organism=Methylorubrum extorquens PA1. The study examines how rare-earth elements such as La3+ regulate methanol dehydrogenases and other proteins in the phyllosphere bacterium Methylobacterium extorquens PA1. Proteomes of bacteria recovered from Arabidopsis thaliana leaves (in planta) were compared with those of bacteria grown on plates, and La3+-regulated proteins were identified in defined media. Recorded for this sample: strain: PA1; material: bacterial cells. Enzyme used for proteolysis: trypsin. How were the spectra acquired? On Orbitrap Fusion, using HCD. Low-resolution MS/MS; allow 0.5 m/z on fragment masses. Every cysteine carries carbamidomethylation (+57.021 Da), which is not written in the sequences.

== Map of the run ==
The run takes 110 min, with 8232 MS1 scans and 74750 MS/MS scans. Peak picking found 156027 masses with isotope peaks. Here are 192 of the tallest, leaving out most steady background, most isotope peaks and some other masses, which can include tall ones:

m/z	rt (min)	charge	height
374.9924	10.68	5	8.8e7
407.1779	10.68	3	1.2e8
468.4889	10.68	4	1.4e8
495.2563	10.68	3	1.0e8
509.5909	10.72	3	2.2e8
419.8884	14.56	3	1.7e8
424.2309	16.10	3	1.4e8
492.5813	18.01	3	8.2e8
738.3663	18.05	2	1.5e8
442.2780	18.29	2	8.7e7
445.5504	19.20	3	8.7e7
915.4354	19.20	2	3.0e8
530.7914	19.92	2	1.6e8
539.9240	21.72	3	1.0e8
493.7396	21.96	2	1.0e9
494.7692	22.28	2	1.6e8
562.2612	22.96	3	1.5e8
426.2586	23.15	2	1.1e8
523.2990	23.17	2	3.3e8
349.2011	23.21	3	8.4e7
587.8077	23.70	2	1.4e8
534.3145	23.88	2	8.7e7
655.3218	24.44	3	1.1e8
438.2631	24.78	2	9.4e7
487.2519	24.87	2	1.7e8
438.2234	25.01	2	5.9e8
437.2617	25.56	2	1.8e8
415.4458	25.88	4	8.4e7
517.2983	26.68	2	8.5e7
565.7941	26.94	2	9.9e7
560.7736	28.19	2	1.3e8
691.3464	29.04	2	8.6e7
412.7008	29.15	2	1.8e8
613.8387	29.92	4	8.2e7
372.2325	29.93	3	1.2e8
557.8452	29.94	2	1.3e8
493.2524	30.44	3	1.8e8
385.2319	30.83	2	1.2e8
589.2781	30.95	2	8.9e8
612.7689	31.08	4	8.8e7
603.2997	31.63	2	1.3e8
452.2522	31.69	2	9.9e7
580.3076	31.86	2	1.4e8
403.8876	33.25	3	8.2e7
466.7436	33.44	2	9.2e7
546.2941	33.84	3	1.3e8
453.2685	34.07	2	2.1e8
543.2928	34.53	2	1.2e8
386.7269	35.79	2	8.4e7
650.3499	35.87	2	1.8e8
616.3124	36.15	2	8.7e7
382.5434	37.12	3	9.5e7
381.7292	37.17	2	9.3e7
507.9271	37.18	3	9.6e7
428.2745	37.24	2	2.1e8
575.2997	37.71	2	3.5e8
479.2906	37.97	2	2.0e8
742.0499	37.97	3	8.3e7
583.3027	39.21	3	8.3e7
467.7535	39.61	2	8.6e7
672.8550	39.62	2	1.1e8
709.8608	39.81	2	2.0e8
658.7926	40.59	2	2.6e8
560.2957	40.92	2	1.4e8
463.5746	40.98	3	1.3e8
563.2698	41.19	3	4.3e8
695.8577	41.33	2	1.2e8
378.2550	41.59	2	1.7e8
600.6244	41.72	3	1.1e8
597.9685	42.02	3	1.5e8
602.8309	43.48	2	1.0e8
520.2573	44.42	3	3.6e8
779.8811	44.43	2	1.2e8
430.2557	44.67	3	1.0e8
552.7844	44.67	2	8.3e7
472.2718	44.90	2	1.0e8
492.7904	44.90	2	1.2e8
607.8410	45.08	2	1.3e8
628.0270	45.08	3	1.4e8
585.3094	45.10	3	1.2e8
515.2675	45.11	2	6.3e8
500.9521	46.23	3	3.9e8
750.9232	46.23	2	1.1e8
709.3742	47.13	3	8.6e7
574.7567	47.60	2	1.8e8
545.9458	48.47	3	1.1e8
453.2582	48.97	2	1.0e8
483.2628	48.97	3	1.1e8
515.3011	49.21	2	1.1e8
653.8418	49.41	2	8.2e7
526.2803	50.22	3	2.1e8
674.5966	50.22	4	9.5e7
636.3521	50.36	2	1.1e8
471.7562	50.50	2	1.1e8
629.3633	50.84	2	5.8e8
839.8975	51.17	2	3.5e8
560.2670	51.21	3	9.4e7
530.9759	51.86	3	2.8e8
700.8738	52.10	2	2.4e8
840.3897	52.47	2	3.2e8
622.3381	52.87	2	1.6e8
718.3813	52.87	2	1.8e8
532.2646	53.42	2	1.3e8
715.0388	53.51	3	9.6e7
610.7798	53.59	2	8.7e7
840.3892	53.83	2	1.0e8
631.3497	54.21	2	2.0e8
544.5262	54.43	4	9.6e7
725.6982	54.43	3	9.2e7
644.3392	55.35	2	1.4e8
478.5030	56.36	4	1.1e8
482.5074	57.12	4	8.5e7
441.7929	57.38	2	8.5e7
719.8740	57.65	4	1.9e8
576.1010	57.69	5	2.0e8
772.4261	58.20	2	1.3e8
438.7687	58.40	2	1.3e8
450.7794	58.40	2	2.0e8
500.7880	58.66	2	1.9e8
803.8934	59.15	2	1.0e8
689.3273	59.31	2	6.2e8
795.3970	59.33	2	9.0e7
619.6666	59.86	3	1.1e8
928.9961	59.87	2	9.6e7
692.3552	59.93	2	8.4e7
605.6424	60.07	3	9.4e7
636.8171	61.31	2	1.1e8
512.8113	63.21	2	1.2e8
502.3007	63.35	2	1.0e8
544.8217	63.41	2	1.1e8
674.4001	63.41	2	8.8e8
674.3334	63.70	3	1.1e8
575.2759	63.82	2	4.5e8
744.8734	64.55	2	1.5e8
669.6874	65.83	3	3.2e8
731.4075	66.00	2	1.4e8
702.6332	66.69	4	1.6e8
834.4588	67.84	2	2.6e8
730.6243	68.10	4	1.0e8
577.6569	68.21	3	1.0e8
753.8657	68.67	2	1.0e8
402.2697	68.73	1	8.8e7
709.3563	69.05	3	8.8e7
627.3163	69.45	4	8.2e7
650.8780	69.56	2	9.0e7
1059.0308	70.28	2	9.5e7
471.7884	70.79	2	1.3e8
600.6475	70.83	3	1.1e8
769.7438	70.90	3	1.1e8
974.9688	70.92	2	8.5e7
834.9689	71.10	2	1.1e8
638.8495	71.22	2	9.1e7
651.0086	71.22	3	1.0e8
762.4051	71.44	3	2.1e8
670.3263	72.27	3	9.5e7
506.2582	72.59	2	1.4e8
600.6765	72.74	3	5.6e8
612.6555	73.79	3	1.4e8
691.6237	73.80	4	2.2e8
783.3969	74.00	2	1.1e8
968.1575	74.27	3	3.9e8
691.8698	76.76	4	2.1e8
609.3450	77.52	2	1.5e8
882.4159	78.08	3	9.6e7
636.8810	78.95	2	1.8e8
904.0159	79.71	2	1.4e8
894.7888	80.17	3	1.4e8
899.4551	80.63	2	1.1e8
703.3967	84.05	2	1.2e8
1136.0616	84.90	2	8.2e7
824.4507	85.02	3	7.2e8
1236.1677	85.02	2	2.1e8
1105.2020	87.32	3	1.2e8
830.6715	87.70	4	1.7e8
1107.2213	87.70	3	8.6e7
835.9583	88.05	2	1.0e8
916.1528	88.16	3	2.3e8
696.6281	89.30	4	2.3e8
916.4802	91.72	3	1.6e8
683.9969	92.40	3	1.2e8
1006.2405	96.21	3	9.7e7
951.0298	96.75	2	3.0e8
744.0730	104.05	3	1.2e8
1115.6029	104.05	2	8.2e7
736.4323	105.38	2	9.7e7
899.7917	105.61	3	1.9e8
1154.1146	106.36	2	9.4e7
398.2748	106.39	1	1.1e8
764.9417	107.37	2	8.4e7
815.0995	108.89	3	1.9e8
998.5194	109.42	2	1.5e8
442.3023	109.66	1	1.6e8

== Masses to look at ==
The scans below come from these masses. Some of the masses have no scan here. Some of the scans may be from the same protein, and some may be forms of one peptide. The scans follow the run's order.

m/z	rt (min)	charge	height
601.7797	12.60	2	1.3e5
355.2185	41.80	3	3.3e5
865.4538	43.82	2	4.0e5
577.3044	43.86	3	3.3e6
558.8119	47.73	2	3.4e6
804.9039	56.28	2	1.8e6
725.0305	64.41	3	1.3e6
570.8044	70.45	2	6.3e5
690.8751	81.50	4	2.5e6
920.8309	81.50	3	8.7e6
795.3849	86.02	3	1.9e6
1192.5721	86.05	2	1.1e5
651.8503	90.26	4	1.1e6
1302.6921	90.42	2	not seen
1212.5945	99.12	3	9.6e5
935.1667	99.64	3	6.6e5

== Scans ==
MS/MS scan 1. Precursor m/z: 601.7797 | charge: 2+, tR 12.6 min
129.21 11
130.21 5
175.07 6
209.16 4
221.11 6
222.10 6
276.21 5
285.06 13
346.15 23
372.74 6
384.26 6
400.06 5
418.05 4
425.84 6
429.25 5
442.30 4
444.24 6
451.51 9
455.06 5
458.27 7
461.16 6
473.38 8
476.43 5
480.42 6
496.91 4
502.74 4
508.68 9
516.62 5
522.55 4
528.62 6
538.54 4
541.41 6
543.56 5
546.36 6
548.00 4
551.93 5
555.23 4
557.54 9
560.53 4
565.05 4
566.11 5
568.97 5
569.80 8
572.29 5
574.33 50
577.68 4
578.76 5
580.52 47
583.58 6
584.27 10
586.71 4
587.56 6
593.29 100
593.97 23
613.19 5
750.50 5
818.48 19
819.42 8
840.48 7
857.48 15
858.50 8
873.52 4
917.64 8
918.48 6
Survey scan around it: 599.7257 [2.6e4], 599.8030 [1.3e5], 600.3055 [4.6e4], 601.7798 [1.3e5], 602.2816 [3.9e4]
Assignment: (+43.01)-GAERGVEDGNR [very low, 35%]
Protein: Carboxylesterase (KEC54_12470, A0A1P8QUP8, Methylorubrum extorquens), if the peptide is right
Annotation:
129.21 11 "unassigned"
130.21 5 "unassigned"
175.07 6 "y1"
209.16 4 "unassigned"
221.11 6 "unassigned"
222.10 6 "unassigned"
276.21 5 "unassigned"
285.06 13 "unassigned"
346.15 23 "y3"
372.74 6 "unassigned"
384.26 6 "unassigned"
400.06 5 "unassigned"
418.05 4 "unassigned"
425.84 6 "unassigned"
429.25 5 "unassigned"
442.30 4 "unassigned"
444.24 6 "y4-NH3"
451.51 9 "unassigned"
455.06 5 "unassigned"
458.27 7 "unassigned"
461.16 6 "y4"
473.38 8 "unassigned"
476.43 5 "unassigned"
480.42 6 "unassigned"
496.91 4 "unassigned"
502.74 4 "unassigned"
508.68 9 "unassigned"
516.62 5 "unassigned"
522.55 4 "unassigned"
528.62 6 "unassigned"
538.54 4 "unassigned"
541.41 6 "unassigned"
543.56 5 "unassigned"
546.36 6 "unassigned"
548.00 4 "unassigned"
551.93 5 "unassigned"
555.23 4 "unassigned"
557.54 9 "unassigned"
560.53 4 "unassigned"
565.05 4 "unassigned"
566.11 5 "unassigned"
568.97 5 "unassigned"
569.80 8 "unassigned"
572.29 5 "y5-H2O"
574.33 50 "unassigned"
577.68 4 "unassigned"
578.76 5 "unassigned"
580.52 47 "unassigned"
583.58 6 "unassigned"
584.27 10 "unassigned"
586.71 4 "unassigned"
587.56 6 "unassigned"
593.29 100 "unassigned"
593.97 23 "unassigned"
613.19 5 "b6"
750.50 5 "unassigned"
818.48 19 "unassigned"
819.42 8 "unassigned"
840.48 7 "unassigned"
857.48 15 "b8"
858.50 8 "b8 13C"
873.52 4 "unassigned"
917.64 8 "unassigned"
918.48 6 "unassigned"

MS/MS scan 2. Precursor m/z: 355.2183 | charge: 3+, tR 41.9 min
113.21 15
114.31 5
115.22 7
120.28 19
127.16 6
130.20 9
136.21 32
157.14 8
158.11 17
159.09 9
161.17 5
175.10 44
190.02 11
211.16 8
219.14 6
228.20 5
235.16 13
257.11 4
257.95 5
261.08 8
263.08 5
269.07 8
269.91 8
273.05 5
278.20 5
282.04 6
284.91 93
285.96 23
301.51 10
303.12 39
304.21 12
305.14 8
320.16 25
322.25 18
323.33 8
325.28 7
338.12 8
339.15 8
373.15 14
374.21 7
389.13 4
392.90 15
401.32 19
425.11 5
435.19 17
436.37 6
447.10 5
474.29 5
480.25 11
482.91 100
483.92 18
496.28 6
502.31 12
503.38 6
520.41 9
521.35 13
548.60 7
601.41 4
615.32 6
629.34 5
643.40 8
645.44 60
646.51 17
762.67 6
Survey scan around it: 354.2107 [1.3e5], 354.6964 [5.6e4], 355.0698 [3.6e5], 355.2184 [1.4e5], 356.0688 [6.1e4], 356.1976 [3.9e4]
Assignment: VYRPIIFR [high, 99%]
Protein: Putative metal-dependent phosphohydrolase (HD domain) (TK0001_1564, A0A2N9ALD1, Methylorubrum extorquens)
Annotation:
113.21 15 "unassigned"
114.31 5 "unassigned"
115.22 7 "unassigned"
120.28 19 "imm. F"
127.16 6 "unassigned"
130.20 9 "unassigned"
136.21 32 "imm. Y"
157.14 8 "y1-H2O"
158.11 17 "y1-NH3"
159.09 9 "unassigned"
161.17 5 "unassigned"
175.10 44 "y1"
190.02 11 "unassigned"
211.16 8 "unassigned"
219.14 6 "unassigned"
228.20 5 "unassigned"
235.16 13 "a2"
257.11 4 "unassigned"
257.95 5 "unassigned"
261.08 8 "unassigned"
263.08 5 "b2"
269.07 8 "unassigned"
269.91 8 "unassigned"
273.05 5 "unassigned"
278.20 5 "unassigned"
282.04 6 "unassigned"
284.91 93 "unassigned"
285.96 23 "unassigned"
301.51 10 "unassigned"
303.12 39 "unassigned"
304.21 12 "unassigned"
305.14 8 "unassigned"
320.16 25 "unassigned"
322.25 18 "y2"
323.33 8 "unassigned"
325.28 7 "unassigned"
338.12 8 "unassigned"
339.15 8 "unassigned"
373.15 14 "unassigned"
374.21 7 "unassigned"
389.13 4 "unassigned"
392.90 15 "unassigned"
401.32 19 "y6²⁺ or b3-H2O"
425.11 5 "unassigned"
435.19 17 "y3"
436.37 6 "y3 13C"
447.10 5 "unassigned"
474.29 5 "unassigned"
480.25 11 "unassigned"
482.91 100 "y7²⁺"
483.92 18 "unassigned"
496.28 6 "unassigned"
502.31 12 "unassigned"
503.38 6 "unassigned"
520.41 9 "unassigned"
521.35 13 "unassigned"
548.60 7 "unassigned"
601.41 4 "unassigned"
615.32 6 "unassigned"
629.34 5 "b5"
643.40 8 "unassigned"
645.44 60 "y5"
646.51 17 "y5 13C"
762.67 6 "unassigned"

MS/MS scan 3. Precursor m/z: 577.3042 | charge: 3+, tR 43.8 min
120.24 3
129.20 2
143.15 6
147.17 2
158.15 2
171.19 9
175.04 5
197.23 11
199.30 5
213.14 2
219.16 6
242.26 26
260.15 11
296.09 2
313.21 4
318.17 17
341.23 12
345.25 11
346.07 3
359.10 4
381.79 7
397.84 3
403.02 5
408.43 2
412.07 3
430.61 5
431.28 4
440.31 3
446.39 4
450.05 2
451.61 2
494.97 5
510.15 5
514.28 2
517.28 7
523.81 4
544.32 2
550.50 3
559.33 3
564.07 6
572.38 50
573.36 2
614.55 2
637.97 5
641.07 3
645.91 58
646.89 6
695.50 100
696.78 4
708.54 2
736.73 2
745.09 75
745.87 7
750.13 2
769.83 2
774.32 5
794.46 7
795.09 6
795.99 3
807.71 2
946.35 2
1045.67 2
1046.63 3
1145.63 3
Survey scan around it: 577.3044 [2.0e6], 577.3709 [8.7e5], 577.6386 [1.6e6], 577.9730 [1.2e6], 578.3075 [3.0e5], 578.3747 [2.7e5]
Assignment: AAVVVFPGSNRDGDVAR [high, 99%]
Protein: Phosphoribosylformylglycinamidine synthase subunit PurQ (purQ, A0A1S1P3A1, Methylorubrum extorquens)
Annotation:
120.24 3 "imm. F"
129.20 2 "unassigned"
143.15 6 "b2"
147.17 2 "unassigned"
158.15 2 "unassigned"
171.19 9 "b4²⁺"
175.04 5 "y1"
197.23 11 "unassigned"
199.30 5 "unassigned"
213.14 2 "unassigned"
219.16 6 "unassigned"
242.26 26 "b3"
260.15 11 "unassigned"
296.09 2 "unassigned"
313.21 4 "a4"
318.17 17 "unassigned"
341.23 12 "b4"
345.25 11 "y3"
346.07 3 "unassigned"
359.10 4 "unassigned"
381.79 7 "unassigned"
397.84 3 "unassigned"
403.02 5 "unassigned"
408.43 2 "unassigned"
412.07 3 "unassigned"
430.61 5 "unassigned"
431.28 4 "unassigned"
440.31 3 "b5"
446.39 4 "unassigned"
450.05 2 "unassigned"
451.61 2 "unassigned"
494.97 5 "unassigned"
510.15 5 "unassigned"
514.28 2 "unassigned"
517.28 7 "y5"
523.81 4 "y10²⁺"
544.32 2 "unassigned"
550.50 3 "unassigned"
559.33 3 "a6"
564.07 6 "unassigned"
572.38 50 "y11²⁺"
573.36 2 "unassigned"
614.55 2 "unassigned"
637.97 5 "unassigned"
641.07 3 "unassigned"
645.91 58 "y12²⁺"
646.89 6 "unassigned"
695.50 100 "y13²⁺"
696.78 4 "unassigned"
708.54 2 "unassigned"
736.73 2 "unassigned"
745.09 75 "y14²⁺"
745.87 7 "unassigned"
750.13 2 "unassigned"
769.83 2 "unassigned"
774.32 5 "unassigned"
794.46 7 "y15²⁺"
795.09 6 "unassigned"
795.99 3 "unassigned"
807.71 2 "unassigned"
946.35 2 "unassigned"
1045.67 2 "unassigned"
1046.63 3 "y10"
1145.63 3 "unassigned"

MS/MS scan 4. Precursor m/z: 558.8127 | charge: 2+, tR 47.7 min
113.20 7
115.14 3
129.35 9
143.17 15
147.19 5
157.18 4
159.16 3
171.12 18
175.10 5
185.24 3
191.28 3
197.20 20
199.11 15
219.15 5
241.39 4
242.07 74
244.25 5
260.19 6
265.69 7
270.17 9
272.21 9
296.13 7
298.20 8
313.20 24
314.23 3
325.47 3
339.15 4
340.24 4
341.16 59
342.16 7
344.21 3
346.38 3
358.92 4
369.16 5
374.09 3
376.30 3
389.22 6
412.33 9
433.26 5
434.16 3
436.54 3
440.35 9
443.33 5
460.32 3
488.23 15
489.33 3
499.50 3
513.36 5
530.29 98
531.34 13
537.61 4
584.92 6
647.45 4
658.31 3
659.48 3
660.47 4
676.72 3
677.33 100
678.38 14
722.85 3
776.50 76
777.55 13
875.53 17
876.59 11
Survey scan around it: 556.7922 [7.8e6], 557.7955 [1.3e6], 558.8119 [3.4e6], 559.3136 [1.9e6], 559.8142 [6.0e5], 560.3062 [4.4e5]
Relative to scan 3, this peptide measures about 613.28 Da lighter. The peaks in common include scan 3's b2, b3, b4, b5 and y1. Shifted by that mass, divided by the ion's charge: scan 3's y10 to 433.26 (y4 here), y11²⁺ to 265.69 (y5²⁺ here).
Assignment: AAVVVFPGSNR [high, 99%]
Protein: Phosphoribosylformylglycinamidine synthase subunit PurQ (purQ, A0A1S1P3A1, Methylorubrum extorquens)
Annotation:
113.20 7 "unassigned"
115.14 3 "a2"
129.35 9 "unassigned"
143.17 15 "b2"
147.19 5 "unassigned"
157.18 4 "y1-H2O"
159.16 3 "unassigned"
171.12 18 "unassigned"
175.10 5 "y1"
185.24 3 "unassigned"
191.28 3 "unassigned"
197.20 20 "unassigned"
199.11 15 "unassigned"
219.15 5 "unassigned"
241.39 4 "unassigned"
242.07 74 "b3"
244.25 5 "unassigned"
260.19 6 "unassigned"
265.69 7 "y5²⁺"
270.17 9 "unassigned"
272.21 9 "y2-NH3"
296.13 7 "unassigned"
298.20 8 "unassigned"
313.20 24 "a4"
314.23 3 "unassigned"
325.47 3 "unassigned"
339.15 4 "unassigned"
340.24 4 "unassigned"
341.16 59 "b4"
342.16 7 "unassigned"
344.21 3 "unassigned"
346.38 3 "unassigned"
358.92 4 "unassigned"
369.16 5 "unassigned"
374.09 3 "unassigned"
376.30 3 "y3"
389.22 6 "unassigned"
412.33 9 "a5"
433.26 5 "y4"
434.16 3 "unassigned"
436.54 3 "unassigned"
440.35 9 "b5"
443.33 5 "unassigned"
460.32 3 "unassigned"
488.23 15 "unassigned"
489.33 3 "unassigned"
499.50 3 "unassigned"
513.36 5 "y5-NH3"
530.29 98 "y5"
531.34 13 "y5 13C"
537.61 4 "unassigned"
584.92 6 "unassigned"
647.45 4 "unassigned"
658.31 3 "unassigned"
659.48 3 "unassigned"
660.47 4 "unassigned"
676.72 3 "unassigned"
677.33 100 "y6"
678.38 14 "y6 13C"
722.85 3 "unassigned"
776.50 76 "y7"
777.55 13 "y7 13C"
875.53 17 "y8"
876.59 11 "y8 13C"

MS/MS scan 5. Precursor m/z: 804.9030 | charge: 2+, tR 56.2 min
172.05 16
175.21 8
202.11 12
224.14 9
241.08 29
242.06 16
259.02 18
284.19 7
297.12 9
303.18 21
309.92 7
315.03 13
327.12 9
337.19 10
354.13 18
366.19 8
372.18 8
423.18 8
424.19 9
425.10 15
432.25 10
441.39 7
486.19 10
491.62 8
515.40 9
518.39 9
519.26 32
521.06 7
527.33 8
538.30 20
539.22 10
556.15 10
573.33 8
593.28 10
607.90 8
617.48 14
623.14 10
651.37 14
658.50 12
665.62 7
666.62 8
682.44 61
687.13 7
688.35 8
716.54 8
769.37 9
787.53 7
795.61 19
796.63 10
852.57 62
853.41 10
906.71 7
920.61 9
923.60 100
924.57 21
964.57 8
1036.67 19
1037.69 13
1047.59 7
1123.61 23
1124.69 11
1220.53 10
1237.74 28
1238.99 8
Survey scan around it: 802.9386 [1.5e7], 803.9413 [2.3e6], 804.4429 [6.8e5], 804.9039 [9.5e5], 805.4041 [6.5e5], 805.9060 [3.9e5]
Assignment: NGSLNSIAGIYSEQR [high, 99%]
Protein: Phosphoribosylformylglycinamidine synthase subunit PurQ (purQ, A0A1S1P3A1, Methylorubrum extorquens)
Annotation:
172.05 16 "b2"
175.21 8 "y1"
202.11 12 "unassigned"
224.14 9 "unassigned"
241.08 29 "b3-H2O"
242.06 16 "unassigned"
259.02 18 "b3"
284.19 7 "unassigned"
297.12 9 "unassigned"
303.18 21 "y2"
309.92 7 "unassigned"
315.03 13 "unassigned"
327.12 9 "unassigned"
337.19 10 "unassigned"
354.13 18 "unassigned"
366.19 8 "unassigned"
372.18 8 "b4"
423.18 8 "unassigned"
424.19 9 "unassigned"
425.10 15 "unassigned"
432.25 10 "y3"
441.39 7 "unassigned"
486.19 10 "b5"
491.62 8 "unassigned"
515.40 9 "unassigned"
518.39 9 "unassigned"
519.26 32 "y4"
521.06 7 "unassigned"
527.33 8 "unassigned"
538.30 20 "unassigned"
539.22 10 "unassigned"
556.15 10 "b6-NH3"
573.33 8 "b6"
593.28 10 "unassigned"
607.90 8 "unassigned"
617.48 14 "unassigned"
623.14 10 "unassigned"
651.37 14 "unassigned"
658.50 12 "unassigned"
665.62 7 "unassigned"
666.62 8 "unassigned"
682.44 61 "y5"
687.13 7 "unassigned"
688.35 8 "unassigned"
716.54 8 "unassigned"
769.37 9 "unassigned"
787.53 7 "unassigned"
795.61 19 "y6"
796.63 10 "y6 13C"
852.57 62 "y7"
853.41 10 "y7 13C"
906.71 7 "y8-NH3"
920.61 9 "unassigned"
923.60 100 "y8"
924.57 21 "y8 13C"
964.57 8 "unassigned"
1036.67 19 "y9"
1037.69 13 "y9 13C"
1047.59 7 "unassigned"
1123.61 23 "y10"
1124.69 11 "y10 13C"
1220.53 10 "unassigned"
1237.74 28 "y11"
1238.99 8 "unassigned"

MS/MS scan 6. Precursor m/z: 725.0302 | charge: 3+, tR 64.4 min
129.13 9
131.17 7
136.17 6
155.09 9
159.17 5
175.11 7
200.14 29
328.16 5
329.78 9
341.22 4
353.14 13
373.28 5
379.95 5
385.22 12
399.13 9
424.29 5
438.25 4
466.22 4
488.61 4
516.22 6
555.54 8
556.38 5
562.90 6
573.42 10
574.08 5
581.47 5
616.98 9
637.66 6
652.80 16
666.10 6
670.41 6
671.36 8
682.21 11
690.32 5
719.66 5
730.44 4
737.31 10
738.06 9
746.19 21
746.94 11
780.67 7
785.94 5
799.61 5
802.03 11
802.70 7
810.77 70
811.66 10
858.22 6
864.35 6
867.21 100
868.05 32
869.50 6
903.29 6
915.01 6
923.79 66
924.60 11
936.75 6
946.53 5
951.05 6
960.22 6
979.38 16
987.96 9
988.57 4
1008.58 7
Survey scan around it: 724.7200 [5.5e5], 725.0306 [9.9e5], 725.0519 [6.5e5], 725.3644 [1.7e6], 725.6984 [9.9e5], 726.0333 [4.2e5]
Assignment: GAAQLLEQESDEEDRLLTR [high, 99%]
Protein: histidine kinase (KEC54_15790, A0AAX3W9I7, Methylorubrum extorquens)
Annotation:
129.13 9 "b2"
131.17 7 "unassigned"
136.17 6 "unassigned"
155.09 9 "unassigned"
159.17 5 "unassigned"
175.11 7 "y1"
200.14 29 "b3"
328.16 5 "b4"
329.78 9 "y5²⁺"
341.22 4 "unassigned"
353.14 13 "unassigned"
373.28 5 "unassigned"
379.95 5 "unassigned"
385.22 12 "unassigned"
399.13 9 "unassigned"
424.29 5 "b5-NH3"
438.25 4 "unassigned"
466.22 4 "unassigned"
488.61 4 "unassigned"
516.22 6 "unassigned"
555.54 8 "unassigned"
556.38 5 "unassigned"
562.90 6 "unassigned"
573.42 10 "unassigned"
574.08 5 "y9²⁺"
581.47 5 "unassigned"
616.98 9 "unassigned"
637.66 6 "unassigned"
652.80 16 "unassigned"
666.10 6 "unassigned"
670.41 6 "unassigned"
671.36 8 "unassigned"
682.21 11 "y11²⁺"
690.32 5 "unassigned"
719.66 5 "unassigned"
730.44 4 "unassigned"
737.31 10 "unassigned"
738.06 9 "unassigned"
746.19 21 "y12²⁺"
746.94 11 "unassigned"
780.67 7 "unassigned"
785.94 5 "unassigned"
799.61 5 "unassigned"
802.03 11 "unassigned"
802.70 7 "unassigned"
810.77 70 "y13²⁺"
811.66 10 "unassigned"
858.22 6 "unassigned"
864.35 6 "unassigned"
867.21 100 "y14²⁺"
868.05 32 "unassigned"
869.50 6 "unassigned"
903.29 6 "unassigned"
915.01 6 "unassigned"
923.79 66 "y15²⁺"
924.60 11 "unassigned"
936.75 6 "unassigned"
946.53 5 "unassigned"
951.05 6 "unassigned"
960.22 6 "unassigned"
979.38 16 "unassigned"
987.96 9 "y16²⁺"
988.57 4 "unassigned"
1008.58 7 "unassigned"

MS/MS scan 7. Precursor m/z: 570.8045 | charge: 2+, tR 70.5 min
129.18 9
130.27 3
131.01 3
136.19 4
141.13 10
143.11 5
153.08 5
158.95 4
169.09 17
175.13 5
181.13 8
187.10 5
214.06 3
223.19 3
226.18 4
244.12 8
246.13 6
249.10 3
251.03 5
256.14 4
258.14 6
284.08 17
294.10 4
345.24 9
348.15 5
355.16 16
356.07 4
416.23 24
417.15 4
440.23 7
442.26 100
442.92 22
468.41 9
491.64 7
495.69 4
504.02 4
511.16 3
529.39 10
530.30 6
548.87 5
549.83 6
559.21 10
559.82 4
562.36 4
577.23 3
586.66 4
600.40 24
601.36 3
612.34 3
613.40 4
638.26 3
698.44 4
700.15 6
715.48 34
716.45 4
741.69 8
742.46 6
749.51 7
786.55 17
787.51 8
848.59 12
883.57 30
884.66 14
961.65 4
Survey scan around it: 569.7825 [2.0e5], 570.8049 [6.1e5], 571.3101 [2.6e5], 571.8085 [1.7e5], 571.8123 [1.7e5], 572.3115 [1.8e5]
Assignment: none found

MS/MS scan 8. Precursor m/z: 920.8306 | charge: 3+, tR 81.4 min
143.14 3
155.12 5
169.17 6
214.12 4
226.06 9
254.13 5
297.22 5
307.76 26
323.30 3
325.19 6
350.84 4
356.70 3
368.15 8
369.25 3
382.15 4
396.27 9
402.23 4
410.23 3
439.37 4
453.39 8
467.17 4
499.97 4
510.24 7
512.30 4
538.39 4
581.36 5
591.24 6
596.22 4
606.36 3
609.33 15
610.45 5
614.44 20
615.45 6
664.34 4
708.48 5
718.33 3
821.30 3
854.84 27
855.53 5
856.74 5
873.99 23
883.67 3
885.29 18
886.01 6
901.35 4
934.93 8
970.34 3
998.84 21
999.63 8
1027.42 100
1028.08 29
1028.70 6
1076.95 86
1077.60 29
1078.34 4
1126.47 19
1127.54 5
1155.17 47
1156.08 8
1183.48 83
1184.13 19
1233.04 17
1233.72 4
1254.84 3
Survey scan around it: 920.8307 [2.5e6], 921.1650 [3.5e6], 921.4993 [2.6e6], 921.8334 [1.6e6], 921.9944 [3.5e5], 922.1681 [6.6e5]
Assignment: AAGPVGGVVGGAVGAATGTVGGVLGVDPDARR [high, 99%]
Protein: Carboxylesterase (KEC54_12470, A0A1P8QUP8, Methylorubrum extorquens)
Annotation:
143.14 3 "b2"
155.12 5 "unassigned"
169.17 6 "unassigned"
214.12 4 "unassigned"
226.06 9 "unassigned"
254.13 5 "unassigned"
297.22 5 "b4"
307.76 26 "y5²⁺"
323.30 3 "unassigned"
325.19 6 "unassigned"
350.84 4 "unassigned"
356.70 3 "unassigned"
368.15 8 "unassigned"
369.25 3 "unassigned"
382.15 4 "unassigned"
396.27 9 "b5"
402.23 4 "y3"
410.23 3 "unassigned"
439.37 4 "unassigned"
453.39 8 "b6"
467.17 4 "unassigned"
499.97 4 "y9²⁺"
510.24 7 "b7"
512.30 4 "unassigned"
538.39 4 "unassigned"
581.36 5 "unassigned"
591.24 6 "unassigned"
596.22 4 "unassigned"
606.36 3 "y12²⁺"
609.33 15 "b8"
610.45 5 "b8 13C"
614.44 20 "y5"
615.45 6 "y5 13C"
664.34 4 "unassigned"
708.48 5 "b9"
718.33 3 "unassigned"
821.30 3 "unassigned"
854.84 27 "y29³⁺"
855.53 5 "unassigned"
856.74 5 "y18²⁺"
873.99 23 "unassigned"
883.67 3 "unassigned"
885.29 18 "y19²⁺ or y8"
886.01 6 "unassigned"
901.35 4 "unassigned"
934.93 8 "y20²⁺"
970.34 3 "y21²⁺"
998.84 21 "y22²⁺"
999.63 8 "unassigned"
1027.42 100 "y23²⁺"
1028.08 29 "unassigned"
1028.70 6 "unassigned"
1076.95 86 "y24²⁺"
1077.60 29 "unassigned"
1078.34 4 "unassigned"
1126.47 19 "y25²⁺"
1127.54 5 "unassigned"
1155.17 47 "unassigned"
1156.08 8 "unassigned"
1183.48 83 "y27²⁺"
1184.13 19 "unassigned"
1233.04 17 "y28²⁺"
1233.72 4 "unassigned"
1254.84 3 "unassigned"

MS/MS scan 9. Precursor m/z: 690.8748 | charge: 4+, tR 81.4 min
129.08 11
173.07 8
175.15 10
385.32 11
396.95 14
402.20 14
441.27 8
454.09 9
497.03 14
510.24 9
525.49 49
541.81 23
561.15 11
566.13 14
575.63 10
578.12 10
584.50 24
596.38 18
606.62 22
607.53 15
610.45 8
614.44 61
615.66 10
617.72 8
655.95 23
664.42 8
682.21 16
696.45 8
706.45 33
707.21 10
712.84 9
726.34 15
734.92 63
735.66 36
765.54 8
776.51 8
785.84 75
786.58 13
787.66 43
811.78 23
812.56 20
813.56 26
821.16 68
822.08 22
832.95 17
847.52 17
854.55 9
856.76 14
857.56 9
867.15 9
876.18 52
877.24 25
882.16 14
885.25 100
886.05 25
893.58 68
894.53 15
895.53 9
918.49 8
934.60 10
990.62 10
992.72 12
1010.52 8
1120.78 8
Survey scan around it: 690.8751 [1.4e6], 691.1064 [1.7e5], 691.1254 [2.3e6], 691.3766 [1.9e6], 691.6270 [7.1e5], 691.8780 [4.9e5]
Same neutral mass as scan 8, at another charge and at about the same time. Recurring here: scan 8's b7, y3, y5, y18²⁺, y20²⁺ and y29³⁺.
Assignment: AAGPVGGVVGGAVGAATGTVGGVLGVDPDARR [high, 99%]
Protein: Carboxylesterase (KEC54_12470, A0A1P8QUP8, Methylorubrum extorquens)
Annotation:
129.08 11 "unassigned"
173.07 8 "unassigned"
175.15 10 "y1"
385.32 11 "unassigned"
396.95 14 "unassigned"
402.20 14 "y3"
441.27 8 "unassigned"
454.09 9 "unassigned"
497.03 14 "unassigned"
510.24 9 "b7"
525.49 49 "b14²⁺"
541.81 23 "unassigned"
561.15 11 "unassigned"
566.13 14 "unassigned"
575.63 10 "unassigned"
578.12 10 "unassigned"
584.50 24 "unassigned"
596.38 18 "b16²⁺ or y5-H2O"
606.62 22 "unassigned"
607.53 15 "unassigned"
610.45 8 "unassigned"
614.44 61 "y5"
615.66 10 "unassigned"
617.72 8 "unassigned"
655.95 23 "y13²⁺"
664.42 8 "unassigned"
682.21 16 "unassigned"
696.45 8 "unassigned"
706.45 33 "y14²⁺"
707.21 10 "unassigned"
712.84 9 "unassigned"
726.34 15 "unassigned"
734.92 63 "y15²⁺"
735.66 36 "unassigned"
765.54 8 "b10"
776.51 8 "unassigned"
785.84 75 "y16²⁺"
786.58 13 "unassigned"
787.66 43 "unassigned"
811.78 23 "unassigned"
812.56 20 "unassigned"
813.56 26 "unassigned"
821.16 68 "y17²⁺"
822.08 22 "unassigned"
832.95 17 "unassigned"
847.52 17 "unassigned"
854.55 9 "y29³⁺"
856.76 14 "y18²⁺"
857.56 9 "unassigned"
867.15 9 "unassigned"
876.18 52 "unassigned"
877.24 25 "unassigned"
882.16 14 "b23²⁺"
885.25 100 "y8 or y19²⁺"
886.05 25 "unassigned"
893.58 68 "b12"
894.53 15 "b12 13C"
895.53 9 "unassigned"
918.49 8 "unassigned"
934.60 10 "y20²⁺"
990.62 10 "unassigned"
992.72 12 "unassigned"
1010.52 8 "unassigned"
1120.78 8 "unassigned"

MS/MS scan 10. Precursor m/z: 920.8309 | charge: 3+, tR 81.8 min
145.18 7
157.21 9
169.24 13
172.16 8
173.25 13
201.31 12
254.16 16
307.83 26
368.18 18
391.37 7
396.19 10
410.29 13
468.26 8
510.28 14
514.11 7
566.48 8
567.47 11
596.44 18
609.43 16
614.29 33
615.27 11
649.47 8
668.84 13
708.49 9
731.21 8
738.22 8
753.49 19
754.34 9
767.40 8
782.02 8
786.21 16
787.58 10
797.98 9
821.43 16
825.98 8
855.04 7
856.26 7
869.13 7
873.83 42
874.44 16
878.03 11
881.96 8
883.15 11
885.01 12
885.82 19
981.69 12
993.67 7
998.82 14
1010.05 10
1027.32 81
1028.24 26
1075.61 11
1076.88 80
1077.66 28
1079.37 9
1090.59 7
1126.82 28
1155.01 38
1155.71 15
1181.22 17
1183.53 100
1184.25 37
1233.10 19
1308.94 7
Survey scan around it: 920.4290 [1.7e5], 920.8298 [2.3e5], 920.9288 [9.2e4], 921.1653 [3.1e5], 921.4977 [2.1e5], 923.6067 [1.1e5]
Same neutral mass as scan 9, at another charge and at about the same time. The peaks in common include that scan's b7, y5 and y17²⁺.
Assignment: AAGPVGGVVGGAVGAATGTVGGVLGVDPDARR [fairly high, 90%]
Protein: Carboxylesterase (KEC54_12470, A0A1P8QUP8, Methylorubrum extorquens)
Annotation:
145.18 7 "unassigned"
157.21 9 "y1-H2O"
169.24 13 "unassigned"
172.16 8 "a3"
173.25 13 "unassigned"
201.31 12 "unassigned"
254.16 16 "unassigned"
307.83 26 "y5²⁺"
368.18 18 "unassigned"
391.37 7 "unassigned"
396.19 10 "b5"
410.29 13 "unassigned"
468.26 8 "unassigned"
510.28 14 "b7"
514.11 7 "unassigned"
566.48 8 "unassigned"
567.47 11 "unassigned"
596.44 18 "b16²⁺ or y5-H2O"
609.43 16 "b8"
614.29 33 "y5"
615.27 11 "y5 13C"
649.47 8 "unassigned"
668.84 13 "unassigned"
708.49 9 "b9"
731.21 8 "unassigned"
738.22 8 "unassigned"
753.49 19 "unassigned"
754.34 9 "unassigned"
767.40 8 "unassigned"
782.02 8 "unassigned"
786.21 16 "unassigned"
787.58 10 "unassigned"
797.98 9 "unassigned"
821.43 16 "y17²⁺"
825.98 8 "unassigned"
855.04 7 "unassigned"
856.26 7 "unassigned"
869.13 7 "unassigned"
873.83 42 "y30³⁺"
874.44 16 "unassigned"
878.03 11 "unassigned"
881.96 8 "unassigned"
883.15 11 "unassigned"
885.01 12 "y19²⁺"
885.82 19 "unassigned"
981.69 12 "y9-NH3"
993.67 7 "unassigned"
998.82 14 "y9 or y22²⁺"
1010.05 10 "unassigned"
1027.32 81 "y23²⁺"
1028.24 26 "unassigned"
1075.61 11 "unassigned"
1076.88 80 "y24²⁺"
1077.66 28 "unassigned"
1079.37 9 "unassigned"
1090.59 7 "unassigned"
1126.82 28 "unassigned"
1155.01 38 "y26²⁺ or y11"
1155.71 15 "unassigned"
1181.22 17 "unassigned"
1183.53 100 "y27²⁺"
1184.25 37 "unassigned"
1233.10 19 "y28²⁺"
1308.94 7 "unassigned"

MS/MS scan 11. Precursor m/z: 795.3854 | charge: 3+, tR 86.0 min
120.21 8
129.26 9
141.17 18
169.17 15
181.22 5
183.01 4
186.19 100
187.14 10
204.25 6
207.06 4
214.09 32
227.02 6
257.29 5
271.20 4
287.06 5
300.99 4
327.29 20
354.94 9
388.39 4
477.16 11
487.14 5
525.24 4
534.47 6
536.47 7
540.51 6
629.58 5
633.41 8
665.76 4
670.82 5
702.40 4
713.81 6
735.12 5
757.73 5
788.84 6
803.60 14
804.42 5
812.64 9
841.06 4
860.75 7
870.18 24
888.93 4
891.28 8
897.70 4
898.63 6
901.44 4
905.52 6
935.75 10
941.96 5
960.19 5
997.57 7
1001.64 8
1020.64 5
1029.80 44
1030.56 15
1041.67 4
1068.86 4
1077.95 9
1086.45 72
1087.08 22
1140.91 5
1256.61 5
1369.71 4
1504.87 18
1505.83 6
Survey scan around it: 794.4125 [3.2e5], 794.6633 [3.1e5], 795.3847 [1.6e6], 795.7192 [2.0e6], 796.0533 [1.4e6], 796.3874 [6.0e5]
Assignment: NVLGMMPHPENFVDGLVGGTDGK [fairly high, 90%]
Protein: Phosphoribosylformylglycinamidine synthase subunit PurQ (purQ, A0A1S1P3A1, Methylorubrum extorquens)
Annotation:
120.21 8 "imm. F"
129.26 9 "y1-H2O"
141.17 18 "unassigned"
169.17 15 "unassigned"
181.22 5 "unassigned"
183.01 4 "unassigned"
186.19 100 "a2 or y2-H2O"
187.14 10 "unassigned"
204.25 6 "y2"
207.06 4 "unassigned"
214.09 32 "b2"
227.02 6 "unassigned"
257.29 5 "unassigned"
271.20 4 "unassigned"
287.06 5 "unassigned"
300.99 4 "unassigned"
327.29 20 "b3"
354.94 9 "unassigned"
388.39 4 "unassigned"
477.16 11 "y5"
487.14 5 "unassigned"
525.24 4 "unassigned"
534.47 6 "y6"
536.47 7 "unassigned"
540.51 6 "unassigned"
629.58 5 "unassigned"
633.41 8 "y7"
665.76 4 "unassigned"
670.82 5 "unassigned"
702.40 4 "unassigned"
713.81 6 "unassigned"
735.12 5 "unassigned"
757.73 5 "unassigned"
788.84 6 "unassigned"
803.60 14 "y9"
804.42 5 "y9 13C"
812.64 9 "y16-H2O²⁺"
841.06 4 "unassigned"
860.75 7 "unassigned"
870.18 24 "y17²⁺"
888.93 4 "unassigned"
891.28 8 "unassigned"
897.70 4 "unassigned"
898.63 6 "unassigned"
901.44 4 "y10-NH3"
905.52 6 "unassigned"
935.75 10 "y18²⁺"
941.96 5 "unassigned"
960.19 5 "unassigned"
997.57 7 "unassigned"
1001.64 8 "unassigned"
1020.64 5 "y20-H2O²⁺"
1029.80 44 "y20²⁺"
1030.56 15 "unassigned"
1041.67 4 "unassigned"
1068.86 4 "unassigned"
1077.95 9 "unassigned"
1086.45 72 "y21²⁺"
1087.08 22 "unassigned"
1140.91 5 "unassigned"
1256.61 5 "unassigned"
1369.71 4 "unassigned"
1504.87 18 "y15"
1505.83 6 "y15 13C"

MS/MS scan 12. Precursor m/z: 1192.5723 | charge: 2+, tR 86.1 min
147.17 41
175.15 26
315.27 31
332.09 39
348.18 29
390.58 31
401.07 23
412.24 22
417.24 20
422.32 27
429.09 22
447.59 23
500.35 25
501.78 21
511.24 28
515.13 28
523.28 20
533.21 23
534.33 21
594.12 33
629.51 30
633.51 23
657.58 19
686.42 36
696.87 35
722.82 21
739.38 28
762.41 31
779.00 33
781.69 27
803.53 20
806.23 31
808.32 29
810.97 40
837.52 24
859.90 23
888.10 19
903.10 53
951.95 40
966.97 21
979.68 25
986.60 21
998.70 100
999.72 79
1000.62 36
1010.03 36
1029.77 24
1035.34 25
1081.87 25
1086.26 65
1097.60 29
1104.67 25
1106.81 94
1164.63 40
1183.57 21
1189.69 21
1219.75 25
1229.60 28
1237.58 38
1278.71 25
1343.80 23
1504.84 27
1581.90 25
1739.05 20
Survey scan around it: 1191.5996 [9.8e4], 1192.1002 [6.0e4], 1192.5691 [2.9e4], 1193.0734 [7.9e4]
The same neutral mass as scan 11, in a different charge state and at about the same time. Shared peaks include that scan's y7, y9, y15, y20²⁺ and y21²⁺.
Assignment: NVLGMMPHPENFVDGLVGGTDGK [high, 99%]
Protein: Phosphoribosylformylglycinamidine synthase subunit PurQ (purQ, A0A1S1P3A1, Methylorubrum extorquens)
Annotation:
147.17 41 "y1"
175.15 26 "unassigned"
315.27 31 "unassigned"
332.09 39 "unassigned"
348.18 29 "unassigned"
390.58 31 "unassigned"
401.07 23 "unassigned"
412.24 22 "unassigned"
417.24 20 "unassigned"
422.32 27 "unassigned"
429.09 22 "unassigned"
447.59 23 "unassigned"
500.35 25 "y11-H2O²⁺"
501.78 21 "unassigned"
511.24 28 "unassigned"
515.13 28 "b5"
523.28 20 "unassigned"
533.21 23 "unassigned"
534.33 21 "unassigned"
594.12 33 "unassigned"
629.51 30 "b6-NH3"
633.51 23 "y7"
657.58 19 "unassigned"
686.42 36 "unassigned"
696.87 35 "unassigned"
722.82 21 "unassigned"
739.38 28 "unassigned"
762.41 31 "unassigned"
779.00 33 "unassigned"
781.69 27 "unassigned"
803.53 20 "y9"
806.23 31 "unassigned"
808.32 29 "unassigned"
810.97 40 "unassigned"
837.52 24 "unassigned"
859.90 23 "unassigned"
888.10 19 "unassigned"
903.10 53 "unassigned"
951.95 40 "unassigned"
966.97 21 "unassigned"
979.68 25 "unassigned"
986.60 21 "unassigned"
998.70 100 "unassigned"
999.72 79 "unassigned"
1000.62 36 "unassigned"
1010.03 36 "unassigned"
1029.77 24 "y20²⁺"
1035.34 25 "unassigned"
1081.87 25 "unassigned"
1086.26 65 "y21²⁺"
1097.60 29 "unassigned"
1104.67 25 "unassigned"
1106.81 94 "b10"
1164.63 40 "y12"
1183.57 21 "parent-H2O²⁺"
1189.69 21 "unassigned"
1219.75 25 "unassigned"
1229.60 28 "unassigned"
1237.58 38 "unassigned"
1278.71 25 "y13"
1343.80 23 "unassigned"
1504.84 27 "y15"
1581.90 25 "b14"
1739.05 20 "y17"

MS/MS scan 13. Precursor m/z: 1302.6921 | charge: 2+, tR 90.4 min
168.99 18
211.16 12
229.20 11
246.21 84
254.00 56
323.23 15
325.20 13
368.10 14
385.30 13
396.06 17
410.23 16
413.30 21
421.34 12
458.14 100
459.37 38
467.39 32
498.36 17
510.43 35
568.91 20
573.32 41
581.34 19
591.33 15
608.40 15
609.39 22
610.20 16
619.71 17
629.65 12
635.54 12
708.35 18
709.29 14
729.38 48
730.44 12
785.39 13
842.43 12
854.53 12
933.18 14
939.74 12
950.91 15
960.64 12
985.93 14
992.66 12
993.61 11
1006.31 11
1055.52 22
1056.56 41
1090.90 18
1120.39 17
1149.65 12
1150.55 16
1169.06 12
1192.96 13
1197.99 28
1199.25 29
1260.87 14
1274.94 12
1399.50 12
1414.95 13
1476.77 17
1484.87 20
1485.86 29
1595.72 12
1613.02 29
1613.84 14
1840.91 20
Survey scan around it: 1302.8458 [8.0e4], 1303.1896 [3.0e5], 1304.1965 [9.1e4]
Against scan 8, this peptide measures about 156.10 Da lighter. Shared peaks include scan 8's b5, b7, b8 and b9. Shifted by that mass: that scan's y3 to 246.21 (y2 here), y5 to 458.14 (y4 here).
Assignment: AAGPVGGVVGGAVGAATGTVGGVLGVDPDAR [fairly high, 90%]
Protein: Carboxylesterase (KEC54_12470, A0A1P8QUP8, Methylorubrum extorquens)
Annotation:
168.99 18 "unassigned"
211.16 12 "unassigned"
229.20 11 "y2-NH3"
246.21 84 "y2"
254.00 56 "unassigned"
323.23 15 "unassigned"
325.20 13 "unassigned"
368.10 14 "unassigned"
385.30 13 "unassigned"
396.06 17 "b5"
410.23 16 "unassigned"
413.30 21 "unassigned"
421.34 12 "unassigned"
458.14 100 "y4"
459.37 38 "unassigned"
467.39 32 "unassigned"
498.36 17 "unassigned"
510.43 35 "b7"
568.91 20 "unassigned"
573.32 41 "y5"
581.34 19 "a8"
591.33 15 "b8-H2O"
608.40 15 "unassigned"
609.39 22 "b8"
610.20 16 "unassigned"
619.71 17 "unassigned"
629.65 12 "unassigned"
635.54 12 "unassigned"
708.35 18 "b9"
709.29 14 "unassigned"
729.38 48 "y7"
730.44 12 "y7 13C"
785.39 13 "unassigned"
842.43 12 "y8"
854.53 12 "unassigned"
933.18 14 "unassigned"
939.74 12 "unassigned"
950.91 15 "unassigned"
960.64 12 "unassigned"
985.93 14 "unassigned"
992.66 12 "b13"
993.61 11 "unassigned"
1006.31 11 "unassigned"
1055.52 22 "y11"
1056.56 41 "unassigned"
1090.90 18 "unassigned"
1120.39 17 "unassigned"
1149.65 12 "unassigned"
1150.55 16 "unassigned"
1169.06 12 "unassigned"
1192.96 13 "unassigned"
1197.99 28 "unassigned"
1199.25 29 "unassigned"
1260.87 14 "unassigned"
1274.94 12 "unassigned"
1399.50 12 "unassigned"
1414.95 13 "unassigned"
1476.77 17 "unassigned"
1484.87 20 "y16"
1485.86 29 "unassigned"
1595.72 12 "unassigned"
1613.02 29 "y18"
1613.84 14 "y18 13C"
1840.91 20 "unassigned"

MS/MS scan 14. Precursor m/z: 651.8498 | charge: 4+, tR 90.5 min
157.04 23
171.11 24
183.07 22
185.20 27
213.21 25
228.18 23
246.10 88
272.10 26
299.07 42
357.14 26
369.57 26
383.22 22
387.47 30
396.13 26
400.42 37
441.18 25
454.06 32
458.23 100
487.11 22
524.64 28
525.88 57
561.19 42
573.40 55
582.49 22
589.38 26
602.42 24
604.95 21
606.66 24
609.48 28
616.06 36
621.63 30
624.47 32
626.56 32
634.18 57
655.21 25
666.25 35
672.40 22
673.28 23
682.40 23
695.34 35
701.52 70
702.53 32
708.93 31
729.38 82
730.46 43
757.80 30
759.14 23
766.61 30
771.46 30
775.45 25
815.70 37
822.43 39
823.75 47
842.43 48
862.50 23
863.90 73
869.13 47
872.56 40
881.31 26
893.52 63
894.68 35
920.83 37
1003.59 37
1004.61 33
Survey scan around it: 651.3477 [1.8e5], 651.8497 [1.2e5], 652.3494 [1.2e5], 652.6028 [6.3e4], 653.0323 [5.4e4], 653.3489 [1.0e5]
Same neutral mass as scan 13, at another charge and at about the same time. Shared peaks include that scan's b5, y2, y4, y5, y7 and y8.
Assignment: AAGPVGGVVGGAVGAATGTVGGVLGVDPDAR [fairly high, 90%]
Protein: Carboxylesterase (KEC54_12470, A0A1P8QUP8, Methylorubrum extorquens)
Annotation:
157.04 23 "y1-H2O"
171.11 24 "unassigned"
183.07 22 "unassigned"
185.20 27 "unassigned"
213.21 25 "unassigned"
228.18 23 "y2-H2O"
246.10 88 "y2"
272.10 26 "unassigned"
299.07 42 "unassigned"
357.14 26 "unassigned"
369.57 26 "unassigned"
383.22 22 "b10²⁺"
387.47 30 "unassigned"
396.13 26 "b5"
400.42 37 "unassigned"
441.18 25 "y4-NH3"
454.06 32 "unassigned"
458.23 100 "y4"
487.11 22 "unassigned"
524.64 28 "unassigned"
525.88 57 "unassigned"
561.19 42 "b15²⁺"
573.40 55 "y5"
582.49 22 "unassigned"
589.38 26 "unassigned"
602.42 24 "unassigned"
604.95 21 "unassigned"
606.66 24 "unassigned"
609.48 28 "unassigned"
616.06 36 "unassigned"
621.63 30 "unassigned"
624.47 32 "unassigned"
626.56 32 "unassigned"
634.18 57 "unassigned"
655.21 25 "unassigned"
666.25 35 "unassigned"
672.40 22 "y6"
673.28 23 "unassigned"
682.40 23 "unassigned"
695.34 35 "unassigned"
701.52 70 "unassigned"
702.53 32 "unassigned"
708.93 31 "unassigned"
729.38 82 "y7"
730.46 43 "y7 13C"
757.80 30 "unassigned"
759.14 23 "unassigned"
766.61 30 "b20-H2O²⁺"
771.46 30 "unassigned"
775.45 25 "b20²⁺"
815.70 37 "unassigned"
822.43 39 "b11"
823.75 47 "unassigned"
842.43 48 "y8"
862.50 23 "unassigned"
863.90 73 "unassigned"
869.13 47 "unassigned"
872.56 40 "unassigned"
881.31 26 "unassigned"
893.52 63 "b12"
894.68 35 "b12 13C"
920.83 37 "y21²⁺"
1003.59 37 "unassigned"
1004.61 33 "unassigned"

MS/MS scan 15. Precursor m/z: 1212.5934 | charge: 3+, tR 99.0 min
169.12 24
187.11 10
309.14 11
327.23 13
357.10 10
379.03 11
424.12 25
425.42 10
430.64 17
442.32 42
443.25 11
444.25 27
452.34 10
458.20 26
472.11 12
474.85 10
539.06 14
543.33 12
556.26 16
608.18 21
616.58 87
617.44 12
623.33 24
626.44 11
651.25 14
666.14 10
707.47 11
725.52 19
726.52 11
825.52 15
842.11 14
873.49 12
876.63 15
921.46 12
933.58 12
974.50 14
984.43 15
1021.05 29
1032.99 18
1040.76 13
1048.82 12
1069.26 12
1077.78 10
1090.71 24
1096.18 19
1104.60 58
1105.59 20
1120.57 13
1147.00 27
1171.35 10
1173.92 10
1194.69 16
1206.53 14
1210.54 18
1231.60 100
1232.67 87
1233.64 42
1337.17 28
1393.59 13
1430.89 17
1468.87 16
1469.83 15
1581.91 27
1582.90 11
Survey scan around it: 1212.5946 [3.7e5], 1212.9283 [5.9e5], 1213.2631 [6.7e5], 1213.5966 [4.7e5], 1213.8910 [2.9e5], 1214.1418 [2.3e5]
Assignment: SGAEVVSVWHADTELPAGTDLAVVPGGFSYGDYLR [fairly high, 90%]
Protein: Phosphoribosylformylglycinamidine synthase subunit PurQ (purQ, A0A1S1P3A1, Methylorubrum extorquens)
Annotation:
169.12 24 "unassigned"
187.11 10 "unassigned"
309.14 11 "unassigned"
327.23 13 "b4-H2O"
357.10 10 "unassigned"
379.03 11 "unassigned"
424.12 25 "unassigned"
425.42 10 "unassigned"
430.64 17 "unassigned"
442.32 42 "unassigned"
443.25 11 "unassigned"
444.25 27 "b5"
452.34 10 "unassigned"
458.20 26 "unassigned"
472.11 12 "unassigned"
474.85 10 "unassigned"
539.06 14 "unassigned"
543.33 12 "b6"
556.26 16 "unassigned"
608.18 21 "unassigned"
616.58 87 "y11²⁺"
617.44 12 "unassigned"
623.33 24 "y5"
626.44 11 "unassigned"
651.25 14 "unassigned"
666.14 10 "y12²⁺"
707.47 11 "unassigned"
725.52 19 "unassigned"
726.52 11 "unassigned"
825.52 15 "unassigned"
842.11 14 "unassigned"
873.49 12 "y7"
876.63 15 "unassigned"
921.46 12 "unassigned"
933.58 12 "unassigned"
974.50 14 "unassigned"
984.43 15 "unassigned"
1021.05 29 "unassigned"
1032.99 18 "unassigned"
1040.76 13 "unassigned"
1048.82 12 "unassigned"
1069.26 12 "unassigned"
1077.78 10 "unassigned"
1090.71 24 "unassigned"
1096.18 19 "unassigned"
1104.60 58 "unassigned"
1105.59 20 "unassigned"
1120.57 13 "unassigned"
1147.00 27 "unassigned"
1171.35 10 "unassigned"
1173.92 10 "unassigned"
1194.69 16 "unassigned"
1206.53 14 "unassigned"
1210.54 18 "unassigned"
1231.60 100 "y11"
1232.67 87 "y11 13C"
1233.64 42 "unassigned"
1337.17 28 "unassigned"
1393.59 13 "unassigned"
1430.89 17 "unassigned"
1468.87 16 "b14"
1469.83 15 "b14 13C"
1581.91 27 "b15"
1582.90 11 "b15 13C"

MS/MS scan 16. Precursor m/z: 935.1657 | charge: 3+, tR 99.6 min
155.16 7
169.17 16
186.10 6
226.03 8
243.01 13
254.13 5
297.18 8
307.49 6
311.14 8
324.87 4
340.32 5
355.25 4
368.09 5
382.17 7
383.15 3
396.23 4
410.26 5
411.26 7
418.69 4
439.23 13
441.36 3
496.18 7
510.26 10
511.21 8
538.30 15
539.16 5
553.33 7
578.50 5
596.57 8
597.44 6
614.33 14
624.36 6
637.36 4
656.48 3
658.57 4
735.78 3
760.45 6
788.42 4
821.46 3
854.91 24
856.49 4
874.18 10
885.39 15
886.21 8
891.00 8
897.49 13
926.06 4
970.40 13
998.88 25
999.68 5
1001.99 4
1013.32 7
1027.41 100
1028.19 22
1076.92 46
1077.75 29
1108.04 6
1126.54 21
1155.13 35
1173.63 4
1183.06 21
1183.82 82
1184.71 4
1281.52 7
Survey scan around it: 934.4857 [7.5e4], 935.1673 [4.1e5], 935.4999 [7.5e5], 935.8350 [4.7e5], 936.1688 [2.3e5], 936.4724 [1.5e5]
Assignment: (+43.01)-AAGPVGGVVGGAVGAATGTVGGVLGVDPDARR [low, 40%]
Protein: Carboxylesterase (KEC54_12470, A0A1P8QUP8, Methylorubrum extorquens), if the peptide is right
Annotation:
155.16 7 "unassigned"
169.17 16 "unassigned"
186.10 6 "b2"
226.03 8 "unassigned"
243.01 13 "b3"
254.13 5 "unassigned"
297.18 8 "unassigned"
307.49 6 "unassigned"
311.14 8 "unassigned"
324.87 4 "unassigned"
340.32 5 "b4"
355.25 4 "unassigned"
368.09 5 "unassigned"
382.17 7 "unassigned"
383.15 3 "unassigned"
396.23 4 "unassigned"
410.26 5 "unassigned"
411.26 7 "unassigned"
418.69 4 "unassigned"
439.23 13 "b5"
441.36 3 "unassigned"
496.18 7 "b6"
510.26 10 "unassigned"
511.21 8 "unassigned"
538.30 15 "unassigned"
539.16 5 "unassigned"
553.33 7 "b7"
578.50 5 "unassigned"
596.57 8 "unassigned"
597.44 6 "unassigned"
614.33 14 "y5"
624.36 6 "unassigned"
637.36 4 "unassigned"
656.48 3 "unassigned"
658.57 4 "unassigned"
735.78 3 "unassigned"
760.45 6 "unassigned"
788.42 4 "unassigned"
821.46 3 "unassigned"
854.91 24 "y29³⁺"
856.49 4 "y18²⁺"
874.18 10 "unassigned"
885.39 15 "y8"
886.21 8 "y8 13C"
891.00 8 "unassigned"
897.49 13 "y31³⁺"
926.06 4 "unassigned"
970.40 13 "y21²⁺"
998.88 25 "y22²⁺"
999.68 5 "unassigned"
1001.99 4 "unassigned"
1013.32 7 "unassigned"
1027.41 100 "y23²⁺"
1028.19 22 "unassigned"
1076.92 46 "y24²⁺"
1077.75 29 "unassigned"
1108.04 6 "unassigned"
1126.54 21 "y25²⁺"
1155.13 35 "unassigned"
1173.63 4 "unassigned"
1183.06 21 "y27²⁺"
1183.82 82 "unassigned"
1184.71 4 "unassigned"
1281.52 7 "unassigned"

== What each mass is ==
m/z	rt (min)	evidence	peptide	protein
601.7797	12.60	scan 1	(+43.01)-GAERGVEDGNR (only a guess)	Carboxylesterase (A0A1P8QUP8), if the peptide is right
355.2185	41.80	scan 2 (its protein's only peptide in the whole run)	VYRPIIFR	Putative metal-dependent phosphohydrolase (HD domain) (A0A2N9ALD1) (rests on one peptide)
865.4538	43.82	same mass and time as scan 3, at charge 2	AAVVVFPGSNRDGDVAR	purQ
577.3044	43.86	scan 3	AAVVVFPGSNRDGDVAR	purQ
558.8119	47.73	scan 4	AAVVVFPGSNR	purQ
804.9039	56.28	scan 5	NGSLNSIAGIYSEQR	purQ
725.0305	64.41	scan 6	GAAQLLEQESDEEDRLLTR	histidine kinase (A0AAX3W9I7)
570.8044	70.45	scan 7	unknown	-
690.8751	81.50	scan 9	AAGPVGGVVGGAVGAATGTVGGVLGVDPDARR	Carboxylesterase (A0A1P8QUP8)
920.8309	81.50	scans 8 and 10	AAGPVGGVVGGAVGAATGTVGGVLGVDPDARR	Carboxylesterase (A0A1P8QUP8)
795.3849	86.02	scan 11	NVLGMMPHPENFVDGLVGGTDGK	purQ
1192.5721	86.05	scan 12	NVLGMMPHPENFVDGLVGGTDGK	purQ
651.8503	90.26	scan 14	AAGPVGGVVGGAVGAATGTVGGVLGVDPDAR	Carboxylesterase (A0A1P8QUP8)
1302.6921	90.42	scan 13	AAGPVGGVVGGAVGAATGTVGGVLGVDPDAR	Carboxylesterase (A0A1P8QUP8)
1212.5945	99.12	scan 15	SGAEVVSVWHADTELPAGTDLAVVPGGFSYGDYLR	purQ
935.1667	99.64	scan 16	(+43.01)-AAGPVGGVVGGAVGAATGTVGGVLGVDPDARR (only a guess)	Carboxylesterase (A0A1P8QUP8), if the peptide is right

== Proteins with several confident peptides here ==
- Scans 3, 4, 5, 11, 12 and 15: 5 peptides of Phosphoribosylformylglycinamidine synthase subunit PurQ (purQ, A0A1S1P3A1, Methylorubrum extorquens). These scans cover residues 3-19, 24-58 and 181-218 of its 226 residues.
- Scans 8, 9, 10, 13 and 14: 2 peptides of Carboxylesterase (KEC54_12470, A0A1P8QUP8, Methylorubrum extorquens). These scans cover residues 40-71 of its 89 residues. Scans 1 and 16 may belong here too.